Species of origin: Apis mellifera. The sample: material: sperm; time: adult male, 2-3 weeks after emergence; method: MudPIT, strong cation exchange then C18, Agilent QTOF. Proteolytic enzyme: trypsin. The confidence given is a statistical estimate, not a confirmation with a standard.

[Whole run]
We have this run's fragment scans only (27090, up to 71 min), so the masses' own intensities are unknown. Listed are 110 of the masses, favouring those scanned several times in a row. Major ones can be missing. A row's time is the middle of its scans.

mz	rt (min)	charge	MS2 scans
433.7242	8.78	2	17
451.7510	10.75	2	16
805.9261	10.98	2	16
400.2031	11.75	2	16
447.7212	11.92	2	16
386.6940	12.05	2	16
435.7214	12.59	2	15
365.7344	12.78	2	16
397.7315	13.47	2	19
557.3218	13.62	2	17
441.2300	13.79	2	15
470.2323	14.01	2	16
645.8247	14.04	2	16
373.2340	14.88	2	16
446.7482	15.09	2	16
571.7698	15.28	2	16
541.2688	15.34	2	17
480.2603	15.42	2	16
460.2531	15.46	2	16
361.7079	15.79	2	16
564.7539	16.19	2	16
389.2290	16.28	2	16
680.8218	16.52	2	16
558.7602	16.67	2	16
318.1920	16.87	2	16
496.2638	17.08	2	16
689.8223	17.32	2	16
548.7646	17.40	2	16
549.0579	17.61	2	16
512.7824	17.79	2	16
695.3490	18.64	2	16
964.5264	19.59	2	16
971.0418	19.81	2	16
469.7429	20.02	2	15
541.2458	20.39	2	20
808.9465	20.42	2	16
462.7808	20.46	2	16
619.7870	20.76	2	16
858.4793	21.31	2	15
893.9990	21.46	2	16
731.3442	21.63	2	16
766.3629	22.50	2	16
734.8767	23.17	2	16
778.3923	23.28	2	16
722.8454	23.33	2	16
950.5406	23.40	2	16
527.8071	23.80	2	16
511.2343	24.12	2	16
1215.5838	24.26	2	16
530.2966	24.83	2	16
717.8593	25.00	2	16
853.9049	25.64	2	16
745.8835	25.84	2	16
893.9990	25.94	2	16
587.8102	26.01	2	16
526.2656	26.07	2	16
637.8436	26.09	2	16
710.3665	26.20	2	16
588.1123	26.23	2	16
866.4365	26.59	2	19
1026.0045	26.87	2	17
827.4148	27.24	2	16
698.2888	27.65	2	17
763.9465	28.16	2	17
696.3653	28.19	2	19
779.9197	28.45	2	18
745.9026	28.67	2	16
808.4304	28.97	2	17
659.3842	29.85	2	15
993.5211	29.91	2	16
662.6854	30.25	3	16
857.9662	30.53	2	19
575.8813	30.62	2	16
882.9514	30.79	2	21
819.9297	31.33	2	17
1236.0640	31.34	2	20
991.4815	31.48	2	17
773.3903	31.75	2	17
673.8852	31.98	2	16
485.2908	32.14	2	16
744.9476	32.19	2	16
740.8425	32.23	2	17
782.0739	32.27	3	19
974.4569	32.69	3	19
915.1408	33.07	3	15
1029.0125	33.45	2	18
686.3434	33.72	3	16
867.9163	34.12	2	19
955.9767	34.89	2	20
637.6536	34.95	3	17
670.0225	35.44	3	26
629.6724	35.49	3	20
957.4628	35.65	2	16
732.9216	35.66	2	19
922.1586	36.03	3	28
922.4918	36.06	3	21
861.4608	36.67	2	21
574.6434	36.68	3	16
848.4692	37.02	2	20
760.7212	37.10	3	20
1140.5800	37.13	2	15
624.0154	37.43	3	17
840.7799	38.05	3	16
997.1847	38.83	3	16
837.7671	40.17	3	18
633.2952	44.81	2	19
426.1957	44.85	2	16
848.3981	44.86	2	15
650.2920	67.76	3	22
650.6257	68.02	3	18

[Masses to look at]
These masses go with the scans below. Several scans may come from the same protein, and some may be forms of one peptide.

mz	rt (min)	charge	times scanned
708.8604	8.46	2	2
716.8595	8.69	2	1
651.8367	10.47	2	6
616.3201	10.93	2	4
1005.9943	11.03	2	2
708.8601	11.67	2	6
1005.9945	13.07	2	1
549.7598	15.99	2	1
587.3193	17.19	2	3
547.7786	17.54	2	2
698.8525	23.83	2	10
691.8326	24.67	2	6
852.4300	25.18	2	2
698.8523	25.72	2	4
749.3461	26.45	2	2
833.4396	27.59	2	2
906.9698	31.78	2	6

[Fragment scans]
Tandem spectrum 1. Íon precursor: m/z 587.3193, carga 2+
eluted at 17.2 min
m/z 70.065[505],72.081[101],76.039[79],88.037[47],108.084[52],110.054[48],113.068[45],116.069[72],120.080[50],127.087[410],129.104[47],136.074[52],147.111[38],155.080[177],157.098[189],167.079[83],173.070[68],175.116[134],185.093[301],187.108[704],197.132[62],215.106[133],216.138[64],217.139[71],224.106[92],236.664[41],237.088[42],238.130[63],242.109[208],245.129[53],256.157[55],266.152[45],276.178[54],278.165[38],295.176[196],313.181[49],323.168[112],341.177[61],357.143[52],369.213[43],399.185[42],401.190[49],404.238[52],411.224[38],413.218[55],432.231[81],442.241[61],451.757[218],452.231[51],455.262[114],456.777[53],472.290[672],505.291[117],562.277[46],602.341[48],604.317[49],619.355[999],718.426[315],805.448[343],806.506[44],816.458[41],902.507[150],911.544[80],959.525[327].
Top hit: DVGPSVFPVTR, almost certain
From: Uncharacterized protein LOC107964671 (LOC107964671, A0A7M7L547)
Annotated peaks:
m/z 175.116: y1
m/z 472.290: y4
m/z 619.355: y5
m/z 718.426: y6
m/z 805.448: y7
m/z 902.507: y8
m/z 451.757: y8²⁺
m/z 959.525: y9
m/z 215.106: b2
m/z 455.262: y4-NH3
m/z 602.341: y5-NH3
m/z 88.037: a1
m/z 187.108: a2
m/z 127.087: int(GP-CO)
m/z 129.104: int(VG-CO)
m/z 155.080: int(GP)
m/z 157.098: int(VG)
m/z 167.079: int(PS-H2O)
m/z 185.093: int(PS)
m/z 197.132: int(PV)
m/z 224.106: int(GPS-H2O)
m/z 242.109: int(GPS)
m/z 245.129: int(FP)
m/z 341.177: int(VGPS)
m/z 70.065: immonium P
m/z 72.081: immonium V
m/z 120.080: immonium F

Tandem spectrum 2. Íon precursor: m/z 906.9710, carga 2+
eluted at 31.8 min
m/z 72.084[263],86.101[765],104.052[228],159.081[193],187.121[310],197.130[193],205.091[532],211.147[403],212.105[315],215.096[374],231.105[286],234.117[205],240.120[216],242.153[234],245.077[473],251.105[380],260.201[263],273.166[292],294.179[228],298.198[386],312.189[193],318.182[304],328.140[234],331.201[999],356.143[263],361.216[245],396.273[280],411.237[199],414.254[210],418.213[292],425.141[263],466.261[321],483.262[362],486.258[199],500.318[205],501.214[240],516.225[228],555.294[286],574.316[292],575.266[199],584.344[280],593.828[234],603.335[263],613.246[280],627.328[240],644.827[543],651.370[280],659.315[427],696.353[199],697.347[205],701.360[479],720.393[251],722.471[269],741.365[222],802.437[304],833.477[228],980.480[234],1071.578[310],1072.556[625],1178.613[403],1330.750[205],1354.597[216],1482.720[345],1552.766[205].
Top hit: FGLVDGDYIIFELPSK, highly likely
From: Uncharacterized protein LOC107964671 (LOC107964671, A0A7M7L547)
Annotated peaks:
m/z 331.201: y3
m/z 720.393: y6
m/z 833.477: y7
m/z 555.294: y9²⁺
m/z 205.091: b2
m/z 318.182: b3
m/z 980.480: b9
m/z 1482.720: b13

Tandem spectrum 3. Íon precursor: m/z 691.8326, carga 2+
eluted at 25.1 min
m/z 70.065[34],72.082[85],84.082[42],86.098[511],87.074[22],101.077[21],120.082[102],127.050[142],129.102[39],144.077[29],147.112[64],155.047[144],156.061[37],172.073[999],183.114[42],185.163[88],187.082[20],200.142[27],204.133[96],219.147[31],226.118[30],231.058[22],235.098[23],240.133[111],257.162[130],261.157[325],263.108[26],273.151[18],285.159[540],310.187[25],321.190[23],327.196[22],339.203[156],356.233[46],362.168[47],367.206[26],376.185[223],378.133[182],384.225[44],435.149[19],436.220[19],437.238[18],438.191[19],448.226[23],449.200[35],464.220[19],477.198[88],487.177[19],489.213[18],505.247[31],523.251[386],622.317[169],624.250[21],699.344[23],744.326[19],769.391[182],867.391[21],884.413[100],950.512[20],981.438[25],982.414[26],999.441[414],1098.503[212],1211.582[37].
Top hit: GNLVDDFVFDGGK, almost certain
From: L-2-hydroxyglutarate dehydrogenase, mitochondrial (410999, A0A7M7GZX1)
Annotated peaks:
m/z 147.112: y1
m/z 204.133: y2
m/z 261.157: y3
m/z 376.185: y4
m/z 523.251: y5
m/z 622.317: y6
m/z 769.391: y7
m/z 884.413: y8
m/z 999.441: y9
m/z 1098.503: y10
m/z 1211.582: y11
m/z 172.073: b2
m/z 285.159: b3
m/z 384.225: b4
m/z 129.102: y1-H2O
m/z 505.247: y5-H2O
m/z 867.391: y8-NH3
m/z 981.438: y9-H2O
m/z 982.414: y9-NH3
m/z 155.047: b2-NH3
m/z 367.206: b4-NH3
m/z 744.326: b7-NH3
m/z 144.077: a2
m/z 257.162: a3
m/z 356.233: a4
m/z 231.058: int(DD)
m/z 362.168: int(DFV)
m/z 378.133: int(DDF)
m/z 477.198: int(VDDF)
m/z 72.082: immonium V
m/z 84.082: immonium K-NH3
m/z 86.098: immonium L/I
m/z 120.082: immonium F

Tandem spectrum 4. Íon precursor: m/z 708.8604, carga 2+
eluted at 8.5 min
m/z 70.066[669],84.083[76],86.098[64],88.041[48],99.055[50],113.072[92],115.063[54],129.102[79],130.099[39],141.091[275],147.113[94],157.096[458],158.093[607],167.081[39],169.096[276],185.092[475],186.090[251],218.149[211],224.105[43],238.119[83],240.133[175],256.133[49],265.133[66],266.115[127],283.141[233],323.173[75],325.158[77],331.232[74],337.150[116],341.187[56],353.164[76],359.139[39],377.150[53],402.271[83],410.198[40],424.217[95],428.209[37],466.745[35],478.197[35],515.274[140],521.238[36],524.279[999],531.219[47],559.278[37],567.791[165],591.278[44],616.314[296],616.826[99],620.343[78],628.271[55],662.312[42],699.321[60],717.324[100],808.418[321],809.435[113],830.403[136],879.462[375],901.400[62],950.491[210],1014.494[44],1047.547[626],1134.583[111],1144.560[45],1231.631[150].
Top hit: NAPSPAATSSMAIAK, almost certain
From: L-2-hydroxyglutarate dehydrogenase, mitochondrial (410999, A0A7M7GZX1)
Annotated peaks:
m/z 147.113: y1
m/z 218.149: y2
m/z 331.232: y3
m/z 402.271: y4
m/z 620.343: y6
m/z 808.418: y8
m/z 879.462: y9
m/z 950.491: y10
m/z 1047.547: y11
m/z 524.279: y11²⁺
m/z 1134.583: y12
m/z 567.791: y12²⁺
m/z 1231.631: y13
m/z 616.314: y13²⁺
m/z 186.090: b2
m/z 283.141: b3
m/z 129.102: y1-H2O
m/z 466.745: y10-H2O²⁺
m/z 515.274: y11-H2O²⁺
m/z 559.278: y12-NH3²⁺
m/z 265.133: b3-H2O
m/z 266.115: b3-NH3
m/z 521.238: b6-NH3
m/z 591.278: b7-H2O
m/z 158.093: a2
m/z 157.096: int(PS-CO)
m/z 167.081: int(PS-H2O)
m/z 169.096: int(AP)
m/z 185.092: int(PS)
m/z 238.119: int(APS-H2O)
m/z 240.133: int(PAA)
m/z 256.133: int(APS)
m/z 341.187: int(PAAT)
m/z 377.150: int(SSMA)
m/z 424.217: int(PSPAA)
m/z 428.209: int(PAATS)
m/z 70.066: immonium P
m/z 84.083: immonium K-NH3
m/z 86.098: immonium L/I
m/z 616.826: y13²⁺ iso1
m/z 809.435: y8 iso1

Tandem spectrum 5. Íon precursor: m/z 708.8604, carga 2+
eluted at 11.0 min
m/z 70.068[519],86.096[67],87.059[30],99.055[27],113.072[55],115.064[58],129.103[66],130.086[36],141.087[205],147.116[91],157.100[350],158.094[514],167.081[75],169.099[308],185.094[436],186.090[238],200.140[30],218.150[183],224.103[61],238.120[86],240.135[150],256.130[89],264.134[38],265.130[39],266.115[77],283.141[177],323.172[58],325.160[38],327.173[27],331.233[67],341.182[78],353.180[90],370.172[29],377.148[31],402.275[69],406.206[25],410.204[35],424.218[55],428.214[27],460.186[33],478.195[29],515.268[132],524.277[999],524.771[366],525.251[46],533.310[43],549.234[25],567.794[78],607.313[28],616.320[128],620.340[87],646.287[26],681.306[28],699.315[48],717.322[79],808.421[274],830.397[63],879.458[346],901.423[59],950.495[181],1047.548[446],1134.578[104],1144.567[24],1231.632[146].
Same precursor as scan 4, but 3 min later. Recurring here: that scan's y9, y10, y11, y11²⁺, y12, y12²⁺, y13 and y13²⁺.
Top hit: NAPSPAATSSMAIAK, almost certain
From: L-2-hydroxyglutarate dehydrogenase, mitochondrial (410999, A0A7M7GZX1)
Annotated peaks:
m/z 218.150: y2
m/z 331.233: y3
m/z 402.275: y4
m/z 533.310: y5
m/z 620.340: y6
m/z 808.421: y8
m/z 879.458: y9
m/z 950.495: y10
m/z 1047.548: y11
m/z 524.277: y11²⁺
m/z 1134.578: y12
m/z 567.794: y12²⁺
m/z 1231.632: y13
m/z 616.320: y13²⁺
m/z 186.090: b2
m/z 283.141: b3
m/z 370.172: b4
m/z 129.103: y1-H2O
m/z 130.086: y1-NH3
m/z 200.140: y2-H2O
m/z 515.268: y11-H2O²⁺
m/z 607.313: y13-H2O²⁺
m/z 265.130: b3-H2O
m/z 266.115: b3-NH3
m/z 158.094: a2
m/z 157.100: int(PS-CO)
m/z 167.081: int(PS-H2O)
m/z 169.099: int(AP)
m/z 185.094: int(PS)
m/z 238.120: int(APS-H2O)
m/z 240.135: int(PAA)
m/z 256.130: int(APS)
m/z 341.182: int(PAAT)
m/z 353.180: int(APSP)
m/z 377.148: int(SSMA)
m/z 424.218: int(PSPAA)
m/z 428.214: int(PAATS)
m/z 86.096: immonium L/I
m/z 524.771: y11²⁺ iso1

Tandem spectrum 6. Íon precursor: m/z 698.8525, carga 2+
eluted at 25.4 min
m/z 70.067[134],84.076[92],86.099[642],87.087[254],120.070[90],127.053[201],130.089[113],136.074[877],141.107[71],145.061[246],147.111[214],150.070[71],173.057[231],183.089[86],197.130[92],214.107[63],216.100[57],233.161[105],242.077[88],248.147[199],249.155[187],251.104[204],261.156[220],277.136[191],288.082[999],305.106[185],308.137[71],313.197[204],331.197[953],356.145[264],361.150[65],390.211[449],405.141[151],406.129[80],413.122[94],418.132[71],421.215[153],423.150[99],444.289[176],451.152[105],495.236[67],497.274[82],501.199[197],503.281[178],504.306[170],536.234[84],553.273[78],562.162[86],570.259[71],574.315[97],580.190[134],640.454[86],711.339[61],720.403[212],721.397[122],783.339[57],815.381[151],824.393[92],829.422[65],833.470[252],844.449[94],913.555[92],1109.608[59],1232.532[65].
Compared with scan 2, the neutral mass is about 416.24 Da lighter. Recurring here: scan 2's y3, y6 and y7.
Top hit: DGDYIIFELPSK, almost certain
From: Uncharacterized protein LOC107964671 (LOC107964671, A0A7M7L547)
Annotated peaks:
m/z 147.111: y1
m/z 331.197: y3
m/z 444.289: y4
m/z 720.403: y6
m/z 833.470: y7
m/z 1109.608: y9
m/z 173.057: b2
m/z 288.082: b3
m/z 451.152: b4
m/z 824.393: b7
m/z 130.089: y1-NH3
m/z 313.197: y3-H2O
m/z 145.061: a2
m/z 423.150: a4
m/z 233.161: int(IF-CO)
m/z 261.156: int(IF)
m/z 503.281: int(IIFE)
m/z 70.067: immonium P
m/z 86.099: immonium L/I
m/z 136.074: immonium Y
m/z 721.397: y6 iso1

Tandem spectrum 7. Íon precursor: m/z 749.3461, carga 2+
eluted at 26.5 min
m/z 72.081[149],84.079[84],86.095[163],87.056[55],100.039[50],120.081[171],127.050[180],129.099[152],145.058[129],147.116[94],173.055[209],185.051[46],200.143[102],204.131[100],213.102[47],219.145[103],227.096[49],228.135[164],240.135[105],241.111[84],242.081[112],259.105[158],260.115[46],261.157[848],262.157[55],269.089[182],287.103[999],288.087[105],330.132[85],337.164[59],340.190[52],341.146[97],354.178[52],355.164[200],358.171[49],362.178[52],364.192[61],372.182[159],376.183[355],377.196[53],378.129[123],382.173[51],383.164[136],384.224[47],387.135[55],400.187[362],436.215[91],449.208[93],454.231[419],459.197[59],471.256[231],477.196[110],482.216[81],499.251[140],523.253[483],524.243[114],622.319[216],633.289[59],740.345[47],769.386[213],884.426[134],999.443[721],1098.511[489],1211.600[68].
Compared with scan 3, this peptide measures about 115.03 Da heavier. Recurring here: that scan's y4, y5, y6, y7, y8, y9, y10 and y11. Moved by the same mass: that scan's b2 to 287.103 (b3 here), b3 to 400.187 (b4 here), b4 to 499.251 (b5 here).
Top hit: N(+0.98)GNLVDDFVFDGGK, almost certain
From: L-2-hydroxyglutarate dehydrogenase, mitochondrial (410999, A0A7M7GZX1)
Annotated peaks:
m/z 147.116: y1
m/z 204.131: y2
m/z 261.157: y3
m/z 376.183: y4
m/z 523.253: y5
m/z 622.319: y6
m/z 769.386: y7
m/z 884.426: y8
m/z 999.443: y9
m/z 1098.511: y10
m/z 1211.600: y11
m/z 173.055: b2
m/z 287.103: b3
m/z 400.187: b4
m/z 499.251: b5
m/z 129.099: y1-H2O
m/z 358.171: y4-H2O
m/z 269.089: b3-H2O
m/z 382.173: b4-H2O
m/z 383.164: b4-NH3
m/z 482.216: b5-NH3
m/z 145.058: a2
m/z 259.105: a3
m/z 372.182: a4
m/z 471.256: a5
m/z 740.345: parent-H2O²⁺
m/z 200.143: int(NL-CO)
m/z 228.135: int(NL)
m/z 330.132: int(VDD)
m/z 378.129: int(DDF)
m/z 384.224: int(GNLV)
m/z 477.196: int(VDDF)
m/z 72.081: immonium V
m/z 84.079: immonium K-NH3
m/z 86.095: immonium L/I
m/z 87.056: immonium N
m/z 120.081: immonium F
m/z 262.157: y3 iso1

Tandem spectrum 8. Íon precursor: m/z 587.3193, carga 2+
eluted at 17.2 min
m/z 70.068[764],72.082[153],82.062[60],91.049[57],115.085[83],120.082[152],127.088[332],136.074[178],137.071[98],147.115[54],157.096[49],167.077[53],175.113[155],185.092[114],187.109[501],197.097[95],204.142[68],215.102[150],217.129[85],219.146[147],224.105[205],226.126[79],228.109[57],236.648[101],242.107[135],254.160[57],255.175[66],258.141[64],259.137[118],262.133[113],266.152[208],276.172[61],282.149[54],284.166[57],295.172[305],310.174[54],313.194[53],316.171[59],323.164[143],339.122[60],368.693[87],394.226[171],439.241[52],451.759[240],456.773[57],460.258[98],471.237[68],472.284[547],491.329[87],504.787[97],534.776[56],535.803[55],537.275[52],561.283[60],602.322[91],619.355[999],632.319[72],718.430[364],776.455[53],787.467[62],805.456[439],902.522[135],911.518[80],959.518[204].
The same precursor as scan 1 and at about the same time. The peaks in common include scan 1's y1, y4, y5, y6, y7, y8, y8²⁺ and y9.
Top hit: DVGPSVFPVTR, almost certain
From: Uncharacterized protein LOC107964671 (LOC107964671, A0A7M7L547)
Annotated peaks:
m/z 175.113: y1
m/z 276.172: y2
m/z 472.284: y4
m/z 619.355: y5
m/z 310.174: y5²⁺
m/z 718.430: y6
m/z 805.456: y7
m/z 902.522: y8
m/z 451.759: y8²⁺
m/z 959.518: y9
m/z 215.102: b2
m/z 259.137: y2-NH3
m/z 602.322: y5-NH3
m/z 787.467: y7-H2O
m/z 394.226: y7-H2O²⁺
m/z 197.097: b2-H2O
m/z 537.275: b6-H2O
m/z 187.109: a2
m/z 157.096: int(VG)
m/z 167.077: int(PS-H2O)
m/z 185.092: int(PS)
m/z 70.068: immonium P
m/z 72.082: immonium V
m/z 120.082: immonium F

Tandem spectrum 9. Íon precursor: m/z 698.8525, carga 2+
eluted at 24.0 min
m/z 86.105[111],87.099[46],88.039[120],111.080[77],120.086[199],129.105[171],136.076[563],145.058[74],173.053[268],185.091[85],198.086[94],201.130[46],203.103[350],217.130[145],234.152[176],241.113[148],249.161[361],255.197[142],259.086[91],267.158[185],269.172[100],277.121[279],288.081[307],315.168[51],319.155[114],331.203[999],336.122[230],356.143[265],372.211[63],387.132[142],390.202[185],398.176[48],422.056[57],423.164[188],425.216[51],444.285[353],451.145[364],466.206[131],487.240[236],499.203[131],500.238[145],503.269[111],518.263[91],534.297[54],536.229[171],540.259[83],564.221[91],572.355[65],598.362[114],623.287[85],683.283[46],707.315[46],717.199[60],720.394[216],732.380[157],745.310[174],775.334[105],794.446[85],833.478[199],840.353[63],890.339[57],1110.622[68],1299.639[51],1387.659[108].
The same precursor as scan 6. The peaks in common include scan 6's b2, b3, b4, y3, y4, y6 and y7.
Top hit: DGDYIIFELPSK, almost certain
From: Uncharacterized protein LOC107964671 (LOC107964671, A0A7M7L547)
Annotated peaks:
m/z 234.152: y2
m/z 331.203: y3
m/z 444.285: y4
m/z 720.394: y6
m/z 833.478: y7
m/z 173.053: b2
m/z 288.081: b3
m/z 451.145: b4
m/z 564.221: b5
m/z 129.105: y1-H2O
m/z 88.039: a1
m/z 145.058: a2
m/z 536.229: a5
m/z 336.122: int(GDY)
m/z 390.202: int(IFE)
m/z 136.076: immonium Y

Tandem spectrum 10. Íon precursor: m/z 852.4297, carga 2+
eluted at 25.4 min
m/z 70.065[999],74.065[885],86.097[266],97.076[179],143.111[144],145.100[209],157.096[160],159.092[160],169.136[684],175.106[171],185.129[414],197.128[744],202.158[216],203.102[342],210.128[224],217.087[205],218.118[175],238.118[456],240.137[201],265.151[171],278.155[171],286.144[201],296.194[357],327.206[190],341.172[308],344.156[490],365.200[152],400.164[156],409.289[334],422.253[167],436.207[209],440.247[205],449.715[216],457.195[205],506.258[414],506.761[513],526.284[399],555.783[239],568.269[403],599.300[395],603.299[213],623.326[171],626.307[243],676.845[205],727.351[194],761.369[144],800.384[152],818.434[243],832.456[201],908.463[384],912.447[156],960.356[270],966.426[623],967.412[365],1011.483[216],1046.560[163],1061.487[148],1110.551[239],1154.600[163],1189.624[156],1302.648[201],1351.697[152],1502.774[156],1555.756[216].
Top hit: VPVITDIPWDYEEK, highly likely
From: Uncharacterized protein LOC107964671 (LOC107964671, A0A7M7L547)
Annotated peaks:
m/z 568.269: y4
m/z 966.426: y7
m/z 197.128: b2
m/z 296.194: b3
m/z 409.289: b4
m/z 1061.487: y8-H2O
m/z 169.136: a2
m/z 526.284: int(PVITD)
m/z 70.065: immonium P
m/z 86.097: immonium L/I
m/z 159.092: immonium W

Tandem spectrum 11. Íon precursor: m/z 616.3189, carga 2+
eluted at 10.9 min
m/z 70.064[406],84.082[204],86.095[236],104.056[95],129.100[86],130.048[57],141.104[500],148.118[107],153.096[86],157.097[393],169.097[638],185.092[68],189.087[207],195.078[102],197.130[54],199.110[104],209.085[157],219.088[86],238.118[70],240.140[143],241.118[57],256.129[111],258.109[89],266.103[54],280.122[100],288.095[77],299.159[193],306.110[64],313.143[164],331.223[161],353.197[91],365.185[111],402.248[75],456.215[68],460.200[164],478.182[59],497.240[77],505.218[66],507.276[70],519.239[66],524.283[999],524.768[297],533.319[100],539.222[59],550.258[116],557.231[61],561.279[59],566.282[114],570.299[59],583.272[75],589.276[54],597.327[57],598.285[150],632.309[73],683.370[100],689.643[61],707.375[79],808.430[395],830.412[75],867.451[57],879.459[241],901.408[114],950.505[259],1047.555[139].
Compared with scan 4, the neutral mass is about 185.08 Da lighter. The peaks in common include scan 4's y8, y9, y10, y11 and y11²⁺.
Top hit: PSPAATSSMAIAK, almost certain
From: L-2-hydroxyglutarate dehydrogenase, mitochondrial (410999, A0A7M7GZX1)
Annotated peaks:
m/z 533.319: y5
m/z 707.375: y7
m/z 808.430: y8
m/z 879.459: y9
m/z 950.505: y10
m/z 1047.555: y11
m/z 524.283: y11²⁺
m/z 185.092: b2
m/z 901.408: b10
m/z 129.100: y1-H2O
m/z 157.097: a2
m/z 238.118: int(SPA-H2O)
m/z 256.129: int(SPA)
m/z 306.110: int(SSM)
m/z 70.064: immonium P
m/z 84.082: immonium K-NH3
m/z 86.095: immonium L/I
m/z 104.056: immonium M

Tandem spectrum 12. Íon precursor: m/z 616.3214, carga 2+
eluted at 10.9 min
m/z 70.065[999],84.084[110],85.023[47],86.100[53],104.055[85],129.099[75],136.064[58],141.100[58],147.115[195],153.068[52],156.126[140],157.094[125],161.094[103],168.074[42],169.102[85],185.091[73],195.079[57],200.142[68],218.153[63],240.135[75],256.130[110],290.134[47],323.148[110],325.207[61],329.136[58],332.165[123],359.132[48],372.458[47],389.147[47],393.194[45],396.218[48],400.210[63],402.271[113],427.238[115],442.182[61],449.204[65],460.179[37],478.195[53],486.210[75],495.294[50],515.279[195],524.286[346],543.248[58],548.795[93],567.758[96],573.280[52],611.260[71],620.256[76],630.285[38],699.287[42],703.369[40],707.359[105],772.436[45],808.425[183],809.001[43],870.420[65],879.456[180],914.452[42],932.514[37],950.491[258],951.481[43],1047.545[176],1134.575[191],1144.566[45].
The same precursor as scan 11 and at about the same time. Recurring here: scan 11's b2, y7, y8, y9, y10, y11 and y11²⁺.
Top hit: PSPAATSSMAIAK, almost certain
From: L-2-hydroxyglutarate dehydrogenase, mitochondrial (410999, A0A7M7GZX1)
Annotated peaks:
m/z 147.115: y1
m/z 218.153: y2
m/z 402.271: y4
m/z 707.359: y7
m/z 808.425: y8
m/z 879.456: y9
m/z 950.491: y10
m/z 1047.545: y11
m/z 524.286: y11²⁺
m/z 1134.575: y12
m/z 185.091: b2
m/z 129.099: y1-H2O
m/z 200.142: y2-H2O
m/z 515.279: y11-H2O²⁺
m/z 157.094: a2
m/z 240.135: int(PAA)
m/z 256.130: int(SPA)
m/z 70.065: immonium P
m/z 104.055: immonium M
m/z 951.481: y10 iso1

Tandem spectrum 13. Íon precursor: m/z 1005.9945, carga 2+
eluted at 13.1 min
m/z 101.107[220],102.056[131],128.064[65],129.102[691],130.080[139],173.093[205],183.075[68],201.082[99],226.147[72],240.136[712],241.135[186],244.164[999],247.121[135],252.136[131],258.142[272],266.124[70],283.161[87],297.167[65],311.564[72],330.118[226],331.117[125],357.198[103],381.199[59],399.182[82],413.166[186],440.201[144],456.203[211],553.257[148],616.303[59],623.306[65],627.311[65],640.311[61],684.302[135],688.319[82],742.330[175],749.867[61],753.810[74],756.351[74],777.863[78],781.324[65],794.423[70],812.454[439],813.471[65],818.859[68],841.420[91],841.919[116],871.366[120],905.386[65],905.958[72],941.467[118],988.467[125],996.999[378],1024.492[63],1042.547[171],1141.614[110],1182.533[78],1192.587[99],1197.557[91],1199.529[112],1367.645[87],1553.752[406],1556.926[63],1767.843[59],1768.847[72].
Top hit: EAEKPAEDVTEPATADLPK, almost certain
From: Uncharacterized protein LOC107964671 (LOC107964671, A0A7M7L547)
Annotated peaks:
m/z 244.164: y2
m/z 812.454: y8
m/z 941.467: y9
m/z 1042.547: y10
m/z 1141.614: y11
m/z 1553.752: y15
m/z 841.420: y16²⁺
m/z 905.958: y17²⁺
m/z 201.082: b2
m/z 330.118: b3
m/z 1199.529: b11
m/z 1367.645: b13
m/z 684.302: b13²⁺
m/z 1767.843: b17
m/z 129.102: y1-H2O
m/z 130.080: y1-NH3
m/z 627.311: y6-NH3
m/z 794.423: y8-H2O
m/z 1024.492: y10-H2O
m/z 183.075: b2-H2O
m/z 440.201: b4-H2O
m/z 1182.533: b11-NH3
m/z 640.311: b12-NH3²⁺
m/z 818.859: b16-H2O²⁺
m/z 102.056: a1
m/z 173.093: a2
m/z 996.999: parent-H2O²⁺
m/z 240.136: int(EK-H2O)
m/z 258.142: int(EK)
m/z 399.182: int(TEPA)
m/z 413.166: int(PAED)
m/z 456.203: int(PATAD)
m/z 101.107: immonium K
m/z 241.135: int(EK-H2O) iso1
m/z 813.471: y8 iso1
m/z 841.919: y16²⁺ iso1
m/z 1768.847: b17 iso1

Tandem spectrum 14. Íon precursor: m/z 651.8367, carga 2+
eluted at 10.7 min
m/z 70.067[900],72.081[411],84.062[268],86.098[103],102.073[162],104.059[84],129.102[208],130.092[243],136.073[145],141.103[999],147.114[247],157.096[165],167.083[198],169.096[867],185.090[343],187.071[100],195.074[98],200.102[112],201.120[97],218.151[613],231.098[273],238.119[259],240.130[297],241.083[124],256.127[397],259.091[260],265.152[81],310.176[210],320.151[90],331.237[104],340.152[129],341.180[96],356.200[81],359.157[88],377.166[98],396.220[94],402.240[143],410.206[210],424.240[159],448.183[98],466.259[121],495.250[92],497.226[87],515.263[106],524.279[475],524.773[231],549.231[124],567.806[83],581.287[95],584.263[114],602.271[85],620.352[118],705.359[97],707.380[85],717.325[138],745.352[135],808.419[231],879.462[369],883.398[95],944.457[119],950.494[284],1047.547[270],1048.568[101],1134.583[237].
Against scan 12, this peptide measures about 71.03 Da heavier. Recurring here: scan 12's y1, y2, y8, y9, y10, y11, y11²⁺ and y12. Shifted by that mass: that scan's b2 to 256.127 (b3 here).
Top hit: APSPAATSSMAIAK, almost certain
From: L-2-hydroxyglutarate dehydrogenase, mitochondrial (410999, A0A7M7GZX1)
Annotated peaks:
m/z 147.114: y1
m/z 218.151: y2
m/z 331.237: y3
m/z 620.352: y6
m/z 707.380: y7
m/z 808.419: y8
m/z 879.462: y9
m/z 950.494: y10
m/z 1047.547: y11
m/z 524.279: y11²⁺
m/z 1134.583: y12
m/z 567.806: y12²⁺
m/z 169.096: b2
m/z 256.127: b3
m/z 495.250: b6
m/z 129.102: y1-H2O
m/z 201.120: y2-NH3
m/z 515.263: y11-H2O²⁺
m/z 238.119: b3-H2O
m/z 883.398: b10-H2O
m/z 141.103: a2
m/z 157.096: int(PS-CO)
m/z 167.083: int(PS-H2O)
m/z 185.090: int(PS)
m/z 240.130: int(PAA)
m/z 341.180: int(PAAT)
m/z 70.067: immonium P
m/z 86.098: immonium L/I
m/z 524.773: y11²⁺ iso1
m/z 1048.568: y11 iso1

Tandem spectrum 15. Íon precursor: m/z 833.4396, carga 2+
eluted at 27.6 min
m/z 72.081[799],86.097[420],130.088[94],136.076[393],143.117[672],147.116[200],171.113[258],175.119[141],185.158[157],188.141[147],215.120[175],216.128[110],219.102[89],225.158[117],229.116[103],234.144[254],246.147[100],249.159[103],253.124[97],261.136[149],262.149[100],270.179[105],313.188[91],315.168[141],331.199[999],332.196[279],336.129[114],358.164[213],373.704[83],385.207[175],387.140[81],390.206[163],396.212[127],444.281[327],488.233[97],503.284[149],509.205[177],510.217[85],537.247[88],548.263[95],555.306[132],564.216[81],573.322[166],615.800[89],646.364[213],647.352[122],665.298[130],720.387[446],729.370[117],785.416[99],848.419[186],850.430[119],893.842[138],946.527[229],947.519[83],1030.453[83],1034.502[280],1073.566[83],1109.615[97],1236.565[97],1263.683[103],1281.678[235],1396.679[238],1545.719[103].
Against scan 2, this peptide measures about 147.06 Da lighter. The peaks in common include scan 2's y3, y6 and y9²⁺.
Top hit: GLVDGDYIIFELPSK, almost certain
From: Uncharacterized protein LOC107964671 (LOC107964671, A0A7M7L547)
Annotated peaks:
m/z 147.116: y1
m/z 234.144: y2
m/z 331.199: y3
m/z 444.281: y4
m/z 573.322: y5
m/z 720.387: y6
m/z 946.527: y8
m/z 1109.615: y9
m/z 555.306: y9²⁺
m/z 1281.678: y11
m/z 1396.679: y12
m/z 171.113: b2
m/z 270.179: b3
m/z 385.207: b4
m/z 130.088: y1-NH3
m/z 216.128: y2-H2O
m/z 313.188: y3-H2O
m/z 1263.683: y11-H2O
m/z 143.117: a2
m/z 390.206: int(IFE)
m/z 503.284: int(IIFE)
m/z 72.081: immonium V
m/z 86.097: immonium L/I
m/z 136.076: immonium Y
m/z 332.196: y3 iso1
m/z 947.519: y8 iso1

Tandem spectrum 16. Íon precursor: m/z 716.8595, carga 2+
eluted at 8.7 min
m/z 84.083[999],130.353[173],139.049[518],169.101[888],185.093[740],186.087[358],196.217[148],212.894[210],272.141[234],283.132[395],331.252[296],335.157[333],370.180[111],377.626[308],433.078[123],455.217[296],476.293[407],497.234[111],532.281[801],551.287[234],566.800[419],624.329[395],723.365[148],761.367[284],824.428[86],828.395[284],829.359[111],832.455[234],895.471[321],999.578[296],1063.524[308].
Relative to scan 4, the neutral mass is about 16.00 Da heavier. Recurring here: scan 4's b2. Moved by the same mass, divided by the ion's charge: that scan's y8 to 824.428, y9 to 895.471, y11 to 1063.524, y11²⁺ to 532.281.
Top hit: NAPSPAATSSM(+15.99)AIAK, highly likely
From: L-2-hydroxyglutarate dehydrogenase, mitochondrial (410999, A0A7M7GZX1)
Annotated peaks:
m/z 723.365: y7
m/z 824.428: y8
m/z 895.471: y9
m/z 1063.524: y11
m/z 532.281: y11²⁺
m/z 624.329: y13²⁺
m/z 186.087: b2
m/z 283.132: b3
m/z 370.180: b4
m/z 566.800: y12-H2O²⁺
m/z 84.083: immonium K-NH3

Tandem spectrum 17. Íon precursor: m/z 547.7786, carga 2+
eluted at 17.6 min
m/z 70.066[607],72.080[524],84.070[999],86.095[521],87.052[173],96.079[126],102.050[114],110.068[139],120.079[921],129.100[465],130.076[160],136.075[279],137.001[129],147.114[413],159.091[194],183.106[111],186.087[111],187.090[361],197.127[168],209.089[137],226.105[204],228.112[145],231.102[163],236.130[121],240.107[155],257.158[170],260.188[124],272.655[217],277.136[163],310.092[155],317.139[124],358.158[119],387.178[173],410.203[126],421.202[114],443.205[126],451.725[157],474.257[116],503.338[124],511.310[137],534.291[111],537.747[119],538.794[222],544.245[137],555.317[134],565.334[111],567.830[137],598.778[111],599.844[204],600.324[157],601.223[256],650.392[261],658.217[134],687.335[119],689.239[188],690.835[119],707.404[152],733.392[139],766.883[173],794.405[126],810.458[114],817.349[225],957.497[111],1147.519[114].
Top hit: EEWFDKLK, more likely than not
From: Uncharacterized protein LOC107964671 (LOC107964671, A0A7M7L547), if the peptide is right
Annotated peaks:
m/z 147.114: y1
m/z 260.188: y2
m/z 503.338: y4
m/z 650.392: y5
m/z 129.100: y1-H2O
m/z 474.257: y7-H2O²⁺
m/z 689.239: b5-H2O
m/z 817.349: b6-H2O
m/z 231.102: a2
m/z 538.794: parent-H2O²⁺
m/z 86.095: immonium L/I
m/z 120.079: immonium F
m/z 159.091: immonium W

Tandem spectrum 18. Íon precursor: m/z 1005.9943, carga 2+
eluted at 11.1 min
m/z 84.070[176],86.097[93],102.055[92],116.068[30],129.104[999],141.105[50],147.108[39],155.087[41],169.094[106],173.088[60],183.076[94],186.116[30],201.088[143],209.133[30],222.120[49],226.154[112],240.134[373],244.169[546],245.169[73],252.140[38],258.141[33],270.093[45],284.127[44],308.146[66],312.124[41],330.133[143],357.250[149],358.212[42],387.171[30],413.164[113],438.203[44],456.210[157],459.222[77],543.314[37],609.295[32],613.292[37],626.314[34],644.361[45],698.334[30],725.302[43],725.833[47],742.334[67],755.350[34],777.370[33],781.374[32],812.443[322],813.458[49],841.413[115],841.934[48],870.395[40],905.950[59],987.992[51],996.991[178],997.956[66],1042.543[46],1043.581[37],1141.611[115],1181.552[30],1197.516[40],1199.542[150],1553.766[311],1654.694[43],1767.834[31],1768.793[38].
The same precursor as scan 13, but 2 min earlier. Shared peaks include scan 13's b17, y2, y8, y10, y11, y15, y16²⁺ and y17²⁺.
Top hit: EAEKPAEDVTEPATADLPK, almost certain
From: Uncharacterized protein LOC107964671 (LOC107964671, A0A7M7L547)
Annotated peaks:
m/z 147.108: y1
m/z 244.169: y2
m/z 357.250: y3
m/z 543.314: y5
m/z 644.361: y6
m/z 812.443: y8
m/z 1042.543: y10
m/z 1141.611: y11
m/z 1553.766: y15
m/z 777.370: y15²⁺
m/z 841.413: y16²⁺
m/z 905.950: y17²⁺
m/z 201.088: b2
m/z 330.133: b3
m/z 626.314: b6
m/z 755.350: b7
m/z 870.395: b8
m/z 1199.542: b11
m/z 1654.694: b16
m/z 1767.834: b17
m/z 129.104: y1-H2O
m/z 226.154: y2-H2O
m/z 183.076: b2-H2O
m/z 312.124: b3-H2O
m/z 609.295: b6-NH3
m/z 1181.552: b11-H2O
m/z 725.833: b14-H2O²⁺
m/z 102.055: a1
m/z 173.088: a2
m/z 996.991: parent-H2O²⁺
m/z 141.105: int(PA-CO)
m/z 169.094: int(PA)
m/z 240.134: int(EK-H2O)
m/z 258.141: int(EK)
m/z 413.164: int(PAED)
m/z 456.210: int(PATAD)
m/z 86.097: immonium L/I
m/z 245.169: y2 iso1
m/z 813.458: y8 iso1

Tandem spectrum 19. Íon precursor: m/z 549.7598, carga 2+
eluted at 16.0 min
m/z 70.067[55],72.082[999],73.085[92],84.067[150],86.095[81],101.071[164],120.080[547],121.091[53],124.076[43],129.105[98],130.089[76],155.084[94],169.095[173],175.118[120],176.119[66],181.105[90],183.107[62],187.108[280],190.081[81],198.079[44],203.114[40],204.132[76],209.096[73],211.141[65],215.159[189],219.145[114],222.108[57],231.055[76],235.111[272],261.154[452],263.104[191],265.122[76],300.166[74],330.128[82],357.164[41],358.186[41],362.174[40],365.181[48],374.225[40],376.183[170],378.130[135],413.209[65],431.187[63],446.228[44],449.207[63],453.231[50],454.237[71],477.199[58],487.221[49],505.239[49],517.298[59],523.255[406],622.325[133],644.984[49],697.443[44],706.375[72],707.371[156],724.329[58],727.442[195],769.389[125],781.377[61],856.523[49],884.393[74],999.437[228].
Compared with scan 3, the neutral mass is about 284.15 Da lighter. Shared peaks include scan 3's y2, y3, y4, y5, y6, y7, y8 and y9.
Top hit: VDDFVFDGGK, almost certain
From: L-2-hydroxyglutarate dehydrogenase, mitochondrial (410999, A0A7M7GZX1)
Annotated peaks:
m/z 204.132: y2
m/z 261.154: y3
m/z 376.183: y4
m/z 523.255: y5
m/z 622.325: y6
m/z 769.389: y7
m/z 884.393: y8
m/z 999.437: y9
m/z 330.128: b3
m/z 477.199: b4
m/z 129.105: y1-H2O
m/z 130.089: y1-NH3
m/z 505.239: y5-H2O
m/z 187.108: a2
m/z 449.207: a4
m/z 235.111: int(DF-CO)
m/z 263.104: int(DF)
m/z 362.174: int(DFV)
m/z 378.130: int(DDF)
m/z 72.082: immonium V
m/z 120.080: immonium F
m/z 73.085: immonium V iso1

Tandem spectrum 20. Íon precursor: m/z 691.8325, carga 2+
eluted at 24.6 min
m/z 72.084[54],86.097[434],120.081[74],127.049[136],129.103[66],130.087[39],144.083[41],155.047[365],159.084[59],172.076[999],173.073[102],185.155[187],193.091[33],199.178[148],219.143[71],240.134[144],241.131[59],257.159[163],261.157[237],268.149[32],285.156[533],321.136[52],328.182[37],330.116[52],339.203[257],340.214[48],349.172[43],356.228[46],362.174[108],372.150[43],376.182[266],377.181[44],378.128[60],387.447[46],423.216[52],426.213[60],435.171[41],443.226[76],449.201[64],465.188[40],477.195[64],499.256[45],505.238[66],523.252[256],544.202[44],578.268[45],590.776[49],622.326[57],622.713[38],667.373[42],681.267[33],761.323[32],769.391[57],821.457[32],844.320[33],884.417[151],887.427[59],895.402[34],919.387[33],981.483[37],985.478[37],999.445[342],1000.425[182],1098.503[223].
Same precursor as scan 3. Recurring here: scan 3's y3, y4, y5, y6, y7, y8, y9 and y10.
Top hit: GNLVDDFVFDGGK, almost certain
From: L-2-hydroxyglutarate dehydrogenase, mitochondrial (410999, A0A7M7GZX1)
Annotated peaks:
m/z 261.157: y3
m/z 376.182: y4
m/z 523.252: y5
m/z 622.326: y6
m/z 769.391: y7
m/z 884.417: y8
m/z 999.445: y9
m/z 1098.503: y10
m/z 172.076: b2
m/z 285.156: b3
m/z 499.256: b5
m/z 129.103: y1-H2O
m/z 130.087: y1-NH3
m/z 505.238: y5-H2O
m/z 155.047: b2-NH3
m/z 257.159: a3
m/z 328.182: int(LVD)
m/z 362.174: int(DFV)
m/z 378.128: int(DDF)
m/z 477.195: int(VDDF)
m/z 86.097: immonium L/I
m/z 120.081: immonium F
m/z 377.181: y4 iso1

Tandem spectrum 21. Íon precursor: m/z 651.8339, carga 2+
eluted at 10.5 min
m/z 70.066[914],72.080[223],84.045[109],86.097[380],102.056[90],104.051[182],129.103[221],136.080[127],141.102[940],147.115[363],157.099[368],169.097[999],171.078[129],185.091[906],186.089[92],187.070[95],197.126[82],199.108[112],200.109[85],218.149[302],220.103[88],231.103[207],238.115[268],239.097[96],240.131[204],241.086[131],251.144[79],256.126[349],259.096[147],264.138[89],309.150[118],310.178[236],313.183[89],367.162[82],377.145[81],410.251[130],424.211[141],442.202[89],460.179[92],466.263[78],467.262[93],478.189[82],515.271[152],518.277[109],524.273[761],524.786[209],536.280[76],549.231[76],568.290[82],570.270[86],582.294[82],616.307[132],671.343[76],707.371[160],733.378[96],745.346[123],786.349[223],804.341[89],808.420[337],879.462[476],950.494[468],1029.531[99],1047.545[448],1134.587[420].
Same precursor as scan 14 and at about the same time. Recurring here: that scan's y2, y7, y8, y9, y10, y11, y11²⁺ and y12.
Top hit: APSPAATSSMAIAK, highly likely
From: L-2-hydroxyglutarate dehydrogenase, mitochondrial (410999, A0A7M7GZX1)
Annotated peaks:
m/z 147.115: y1
m/z 218.149: y2
m/z 707.371: y7
m/z 808.420: y8
m/z 879.462: y9
m/z 950.494: y10
m/z 1047.545: y11
m/z 524.273: y11²⁺
m/z 1134.587: y12
m/z 616.307: y13²⁺
m/z 169.097: b2
m/z 256.126: b3
m/z 424.211: b5
m/z 129.103: y1-H2O
m/z 1029.531: y11-H2O
m/z 515.271: y11-H2O²⁺
m/z 238.115: b3-H2O
m/z 141.102: a2
m/z 157.099: int(PS-CO)
m/z 185.091: int(PS)
m/z 240.131: int(PAA)
m/z 377.145: int(SSMA)
m/z 70.066: immonium P
m/z 86.097: immonium L/I
m/z 104.051: immonium M

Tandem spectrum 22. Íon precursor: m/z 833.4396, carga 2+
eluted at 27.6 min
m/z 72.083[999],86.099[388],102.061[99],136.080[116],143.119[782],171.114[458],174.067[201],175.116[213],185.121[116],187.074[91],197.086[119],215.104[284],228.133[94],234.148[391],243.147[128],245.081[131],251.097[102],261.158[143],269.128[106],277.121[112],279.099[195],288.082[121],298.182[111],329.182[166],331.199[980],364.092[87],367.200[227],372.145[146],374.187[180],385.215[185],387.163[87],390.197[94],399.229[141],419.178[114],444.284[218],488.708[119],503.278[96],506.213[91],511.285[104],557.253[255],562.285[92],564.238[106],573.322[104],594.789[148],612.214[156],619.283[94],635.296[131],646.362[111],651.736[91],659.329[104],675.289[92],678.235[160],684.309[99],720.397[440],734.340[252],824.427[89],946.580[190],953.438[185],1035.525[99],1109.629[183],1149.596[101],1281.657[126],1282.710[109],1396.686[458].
Same precursor as scan 15 and at about the same time. The peaks in common include scan 15's y2, y3, y4, y5, y6, y9, y11 and y12.
Top hit: GLVDGDYIIFELPSK, almost certain
From: Uncharacterized protein LOC107964671 (LOC107964671, A0A7M7L547)
Annotated peaks:
m/z 234.148: y2
m/z 331.199: y3
m/z 444.284: y4
m/z 573.322: y5
m/z 720.397: y6
m/z 946.580: y8
m/z 1109.629: y9
m/z 1281.657: y11
m/z 1396.686: y12
m/z 171.114: b2
m/z 385.215: b4
m/z 557.253: b6
m/z 367.200: b4-H2O
m/z 143.119: a2
m/z 824.427: parent-H2O²⁺
m/z 215.104: int(VD)
m/z 261.158: int(IF)
m/z 277.121: int(FE)
m/z 279.099: int(DY)
m/z 288.082: int(DGD)
m/z 298.182: int(LPS)
m/z 72.083: immonium V
m/z 86.099: immonium L/I

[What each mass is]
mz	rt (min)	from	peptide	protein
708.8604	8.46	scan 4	NAPSPAATSSMAIAK	L-2-hydroxyglutarate dehydrogenase, mitochondrial (A0A7M7GZX1)
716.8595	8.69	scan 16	NAPSPAATSSM(+15.99)AIAK	L-2-hydroxyglutarate dehydrogenase, mitochondrial (A0A7M7GZX1)
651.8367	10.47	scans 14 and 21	APSPAATSSMAIAK	L-2-hydroxyglutarate dehydrogenase, mitochondrial (A0A7M7GZX1)
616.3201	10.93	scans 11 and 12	PSPAATSSMAIAK	L-2-hydroxyglutarate dehydrogenase, mitochondrial (A0A7M7GZX1)
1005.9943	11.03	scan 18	EAEKPAEDVTEPATADLPK	Uncharacterized protein LOC107964671 (A0A7M7L547)
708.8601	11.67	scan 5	NAPSPAATSSMAIAK	L-2-hydroxyglutarate dehydrogenase, mitochondrial (A0A7M7GZX1)
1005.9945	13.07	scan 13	EAEKPAEDVTEPATADLPK	Uncharacterized protein LOC107964671 (A0A7M7L547)
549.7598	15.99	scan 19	VDDFVFDGGK	L-2-hydroxyglutarate dehydrogenase, mitochondrial (A0A7M7GZX1)
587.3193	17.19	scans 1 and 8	DVGPSVFPVTR	Uncharacterized protein LOC107964671 (A0A7M7L547)
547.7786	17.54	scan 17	EEWFDKLK (uncertain)	Uncharacterized protein LOC107964671 (A0A7M7L547), if the peptide is right
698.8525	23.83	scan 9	DGDYIIFELPSK	Uncharacterized protein LOC107964671 (A0A7M7L547)
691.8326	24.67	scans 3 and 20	GNLVDDFVFDGGK	L-2-hydroxyglutarate dehydrogenase, mitochondrial (A0A7M7GZX1)
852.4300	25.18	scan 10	VPVITDIPWDYEEK	Uncharacterized protein LOC107964671 (A0A7M7L547)
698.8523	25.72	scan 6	DGDYIIFELPSK	Uncharacterized protein LOC107964671 (A0A7M7L547)
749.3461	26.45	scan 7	N(+0.98)GNLVDDFVFDGGK	L-2-hydroxyglutarate dehydrogenase, mitochondrial (A0A7M7GZX1)
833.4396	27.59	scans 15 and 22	GLVDGDYIIFELPSK	Uncharacterized protein LOC107964671 (A0A7M7L547)
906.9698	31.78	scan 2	FGLVDGDYIIFELPSK	Uncharacterized protein LOC107964671 (A0A7M7L547)

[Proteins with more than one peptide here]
- Scans 1, 2, 6, 8, 9, 10, 13, 15, 18 and 22: 6 peptides of Uncharacterized protein LOC107964671 (LOC107964671, A0A7M7L547). These scans cover residues 277-292, 400-413, 583-601 and 933-943 of its 991 residues. Scan 17 may belong here too.
- Scans 3, 4, 5, 7, 11, 12, 14, 16, 19, 20 and 21: 6 peptides of L-2-hydroxyglutarate dehydrogenase, mitochondrial (410999, A0A7M7GZX1). These scans cover residues 403-416 and 428-442 of its 454 residues.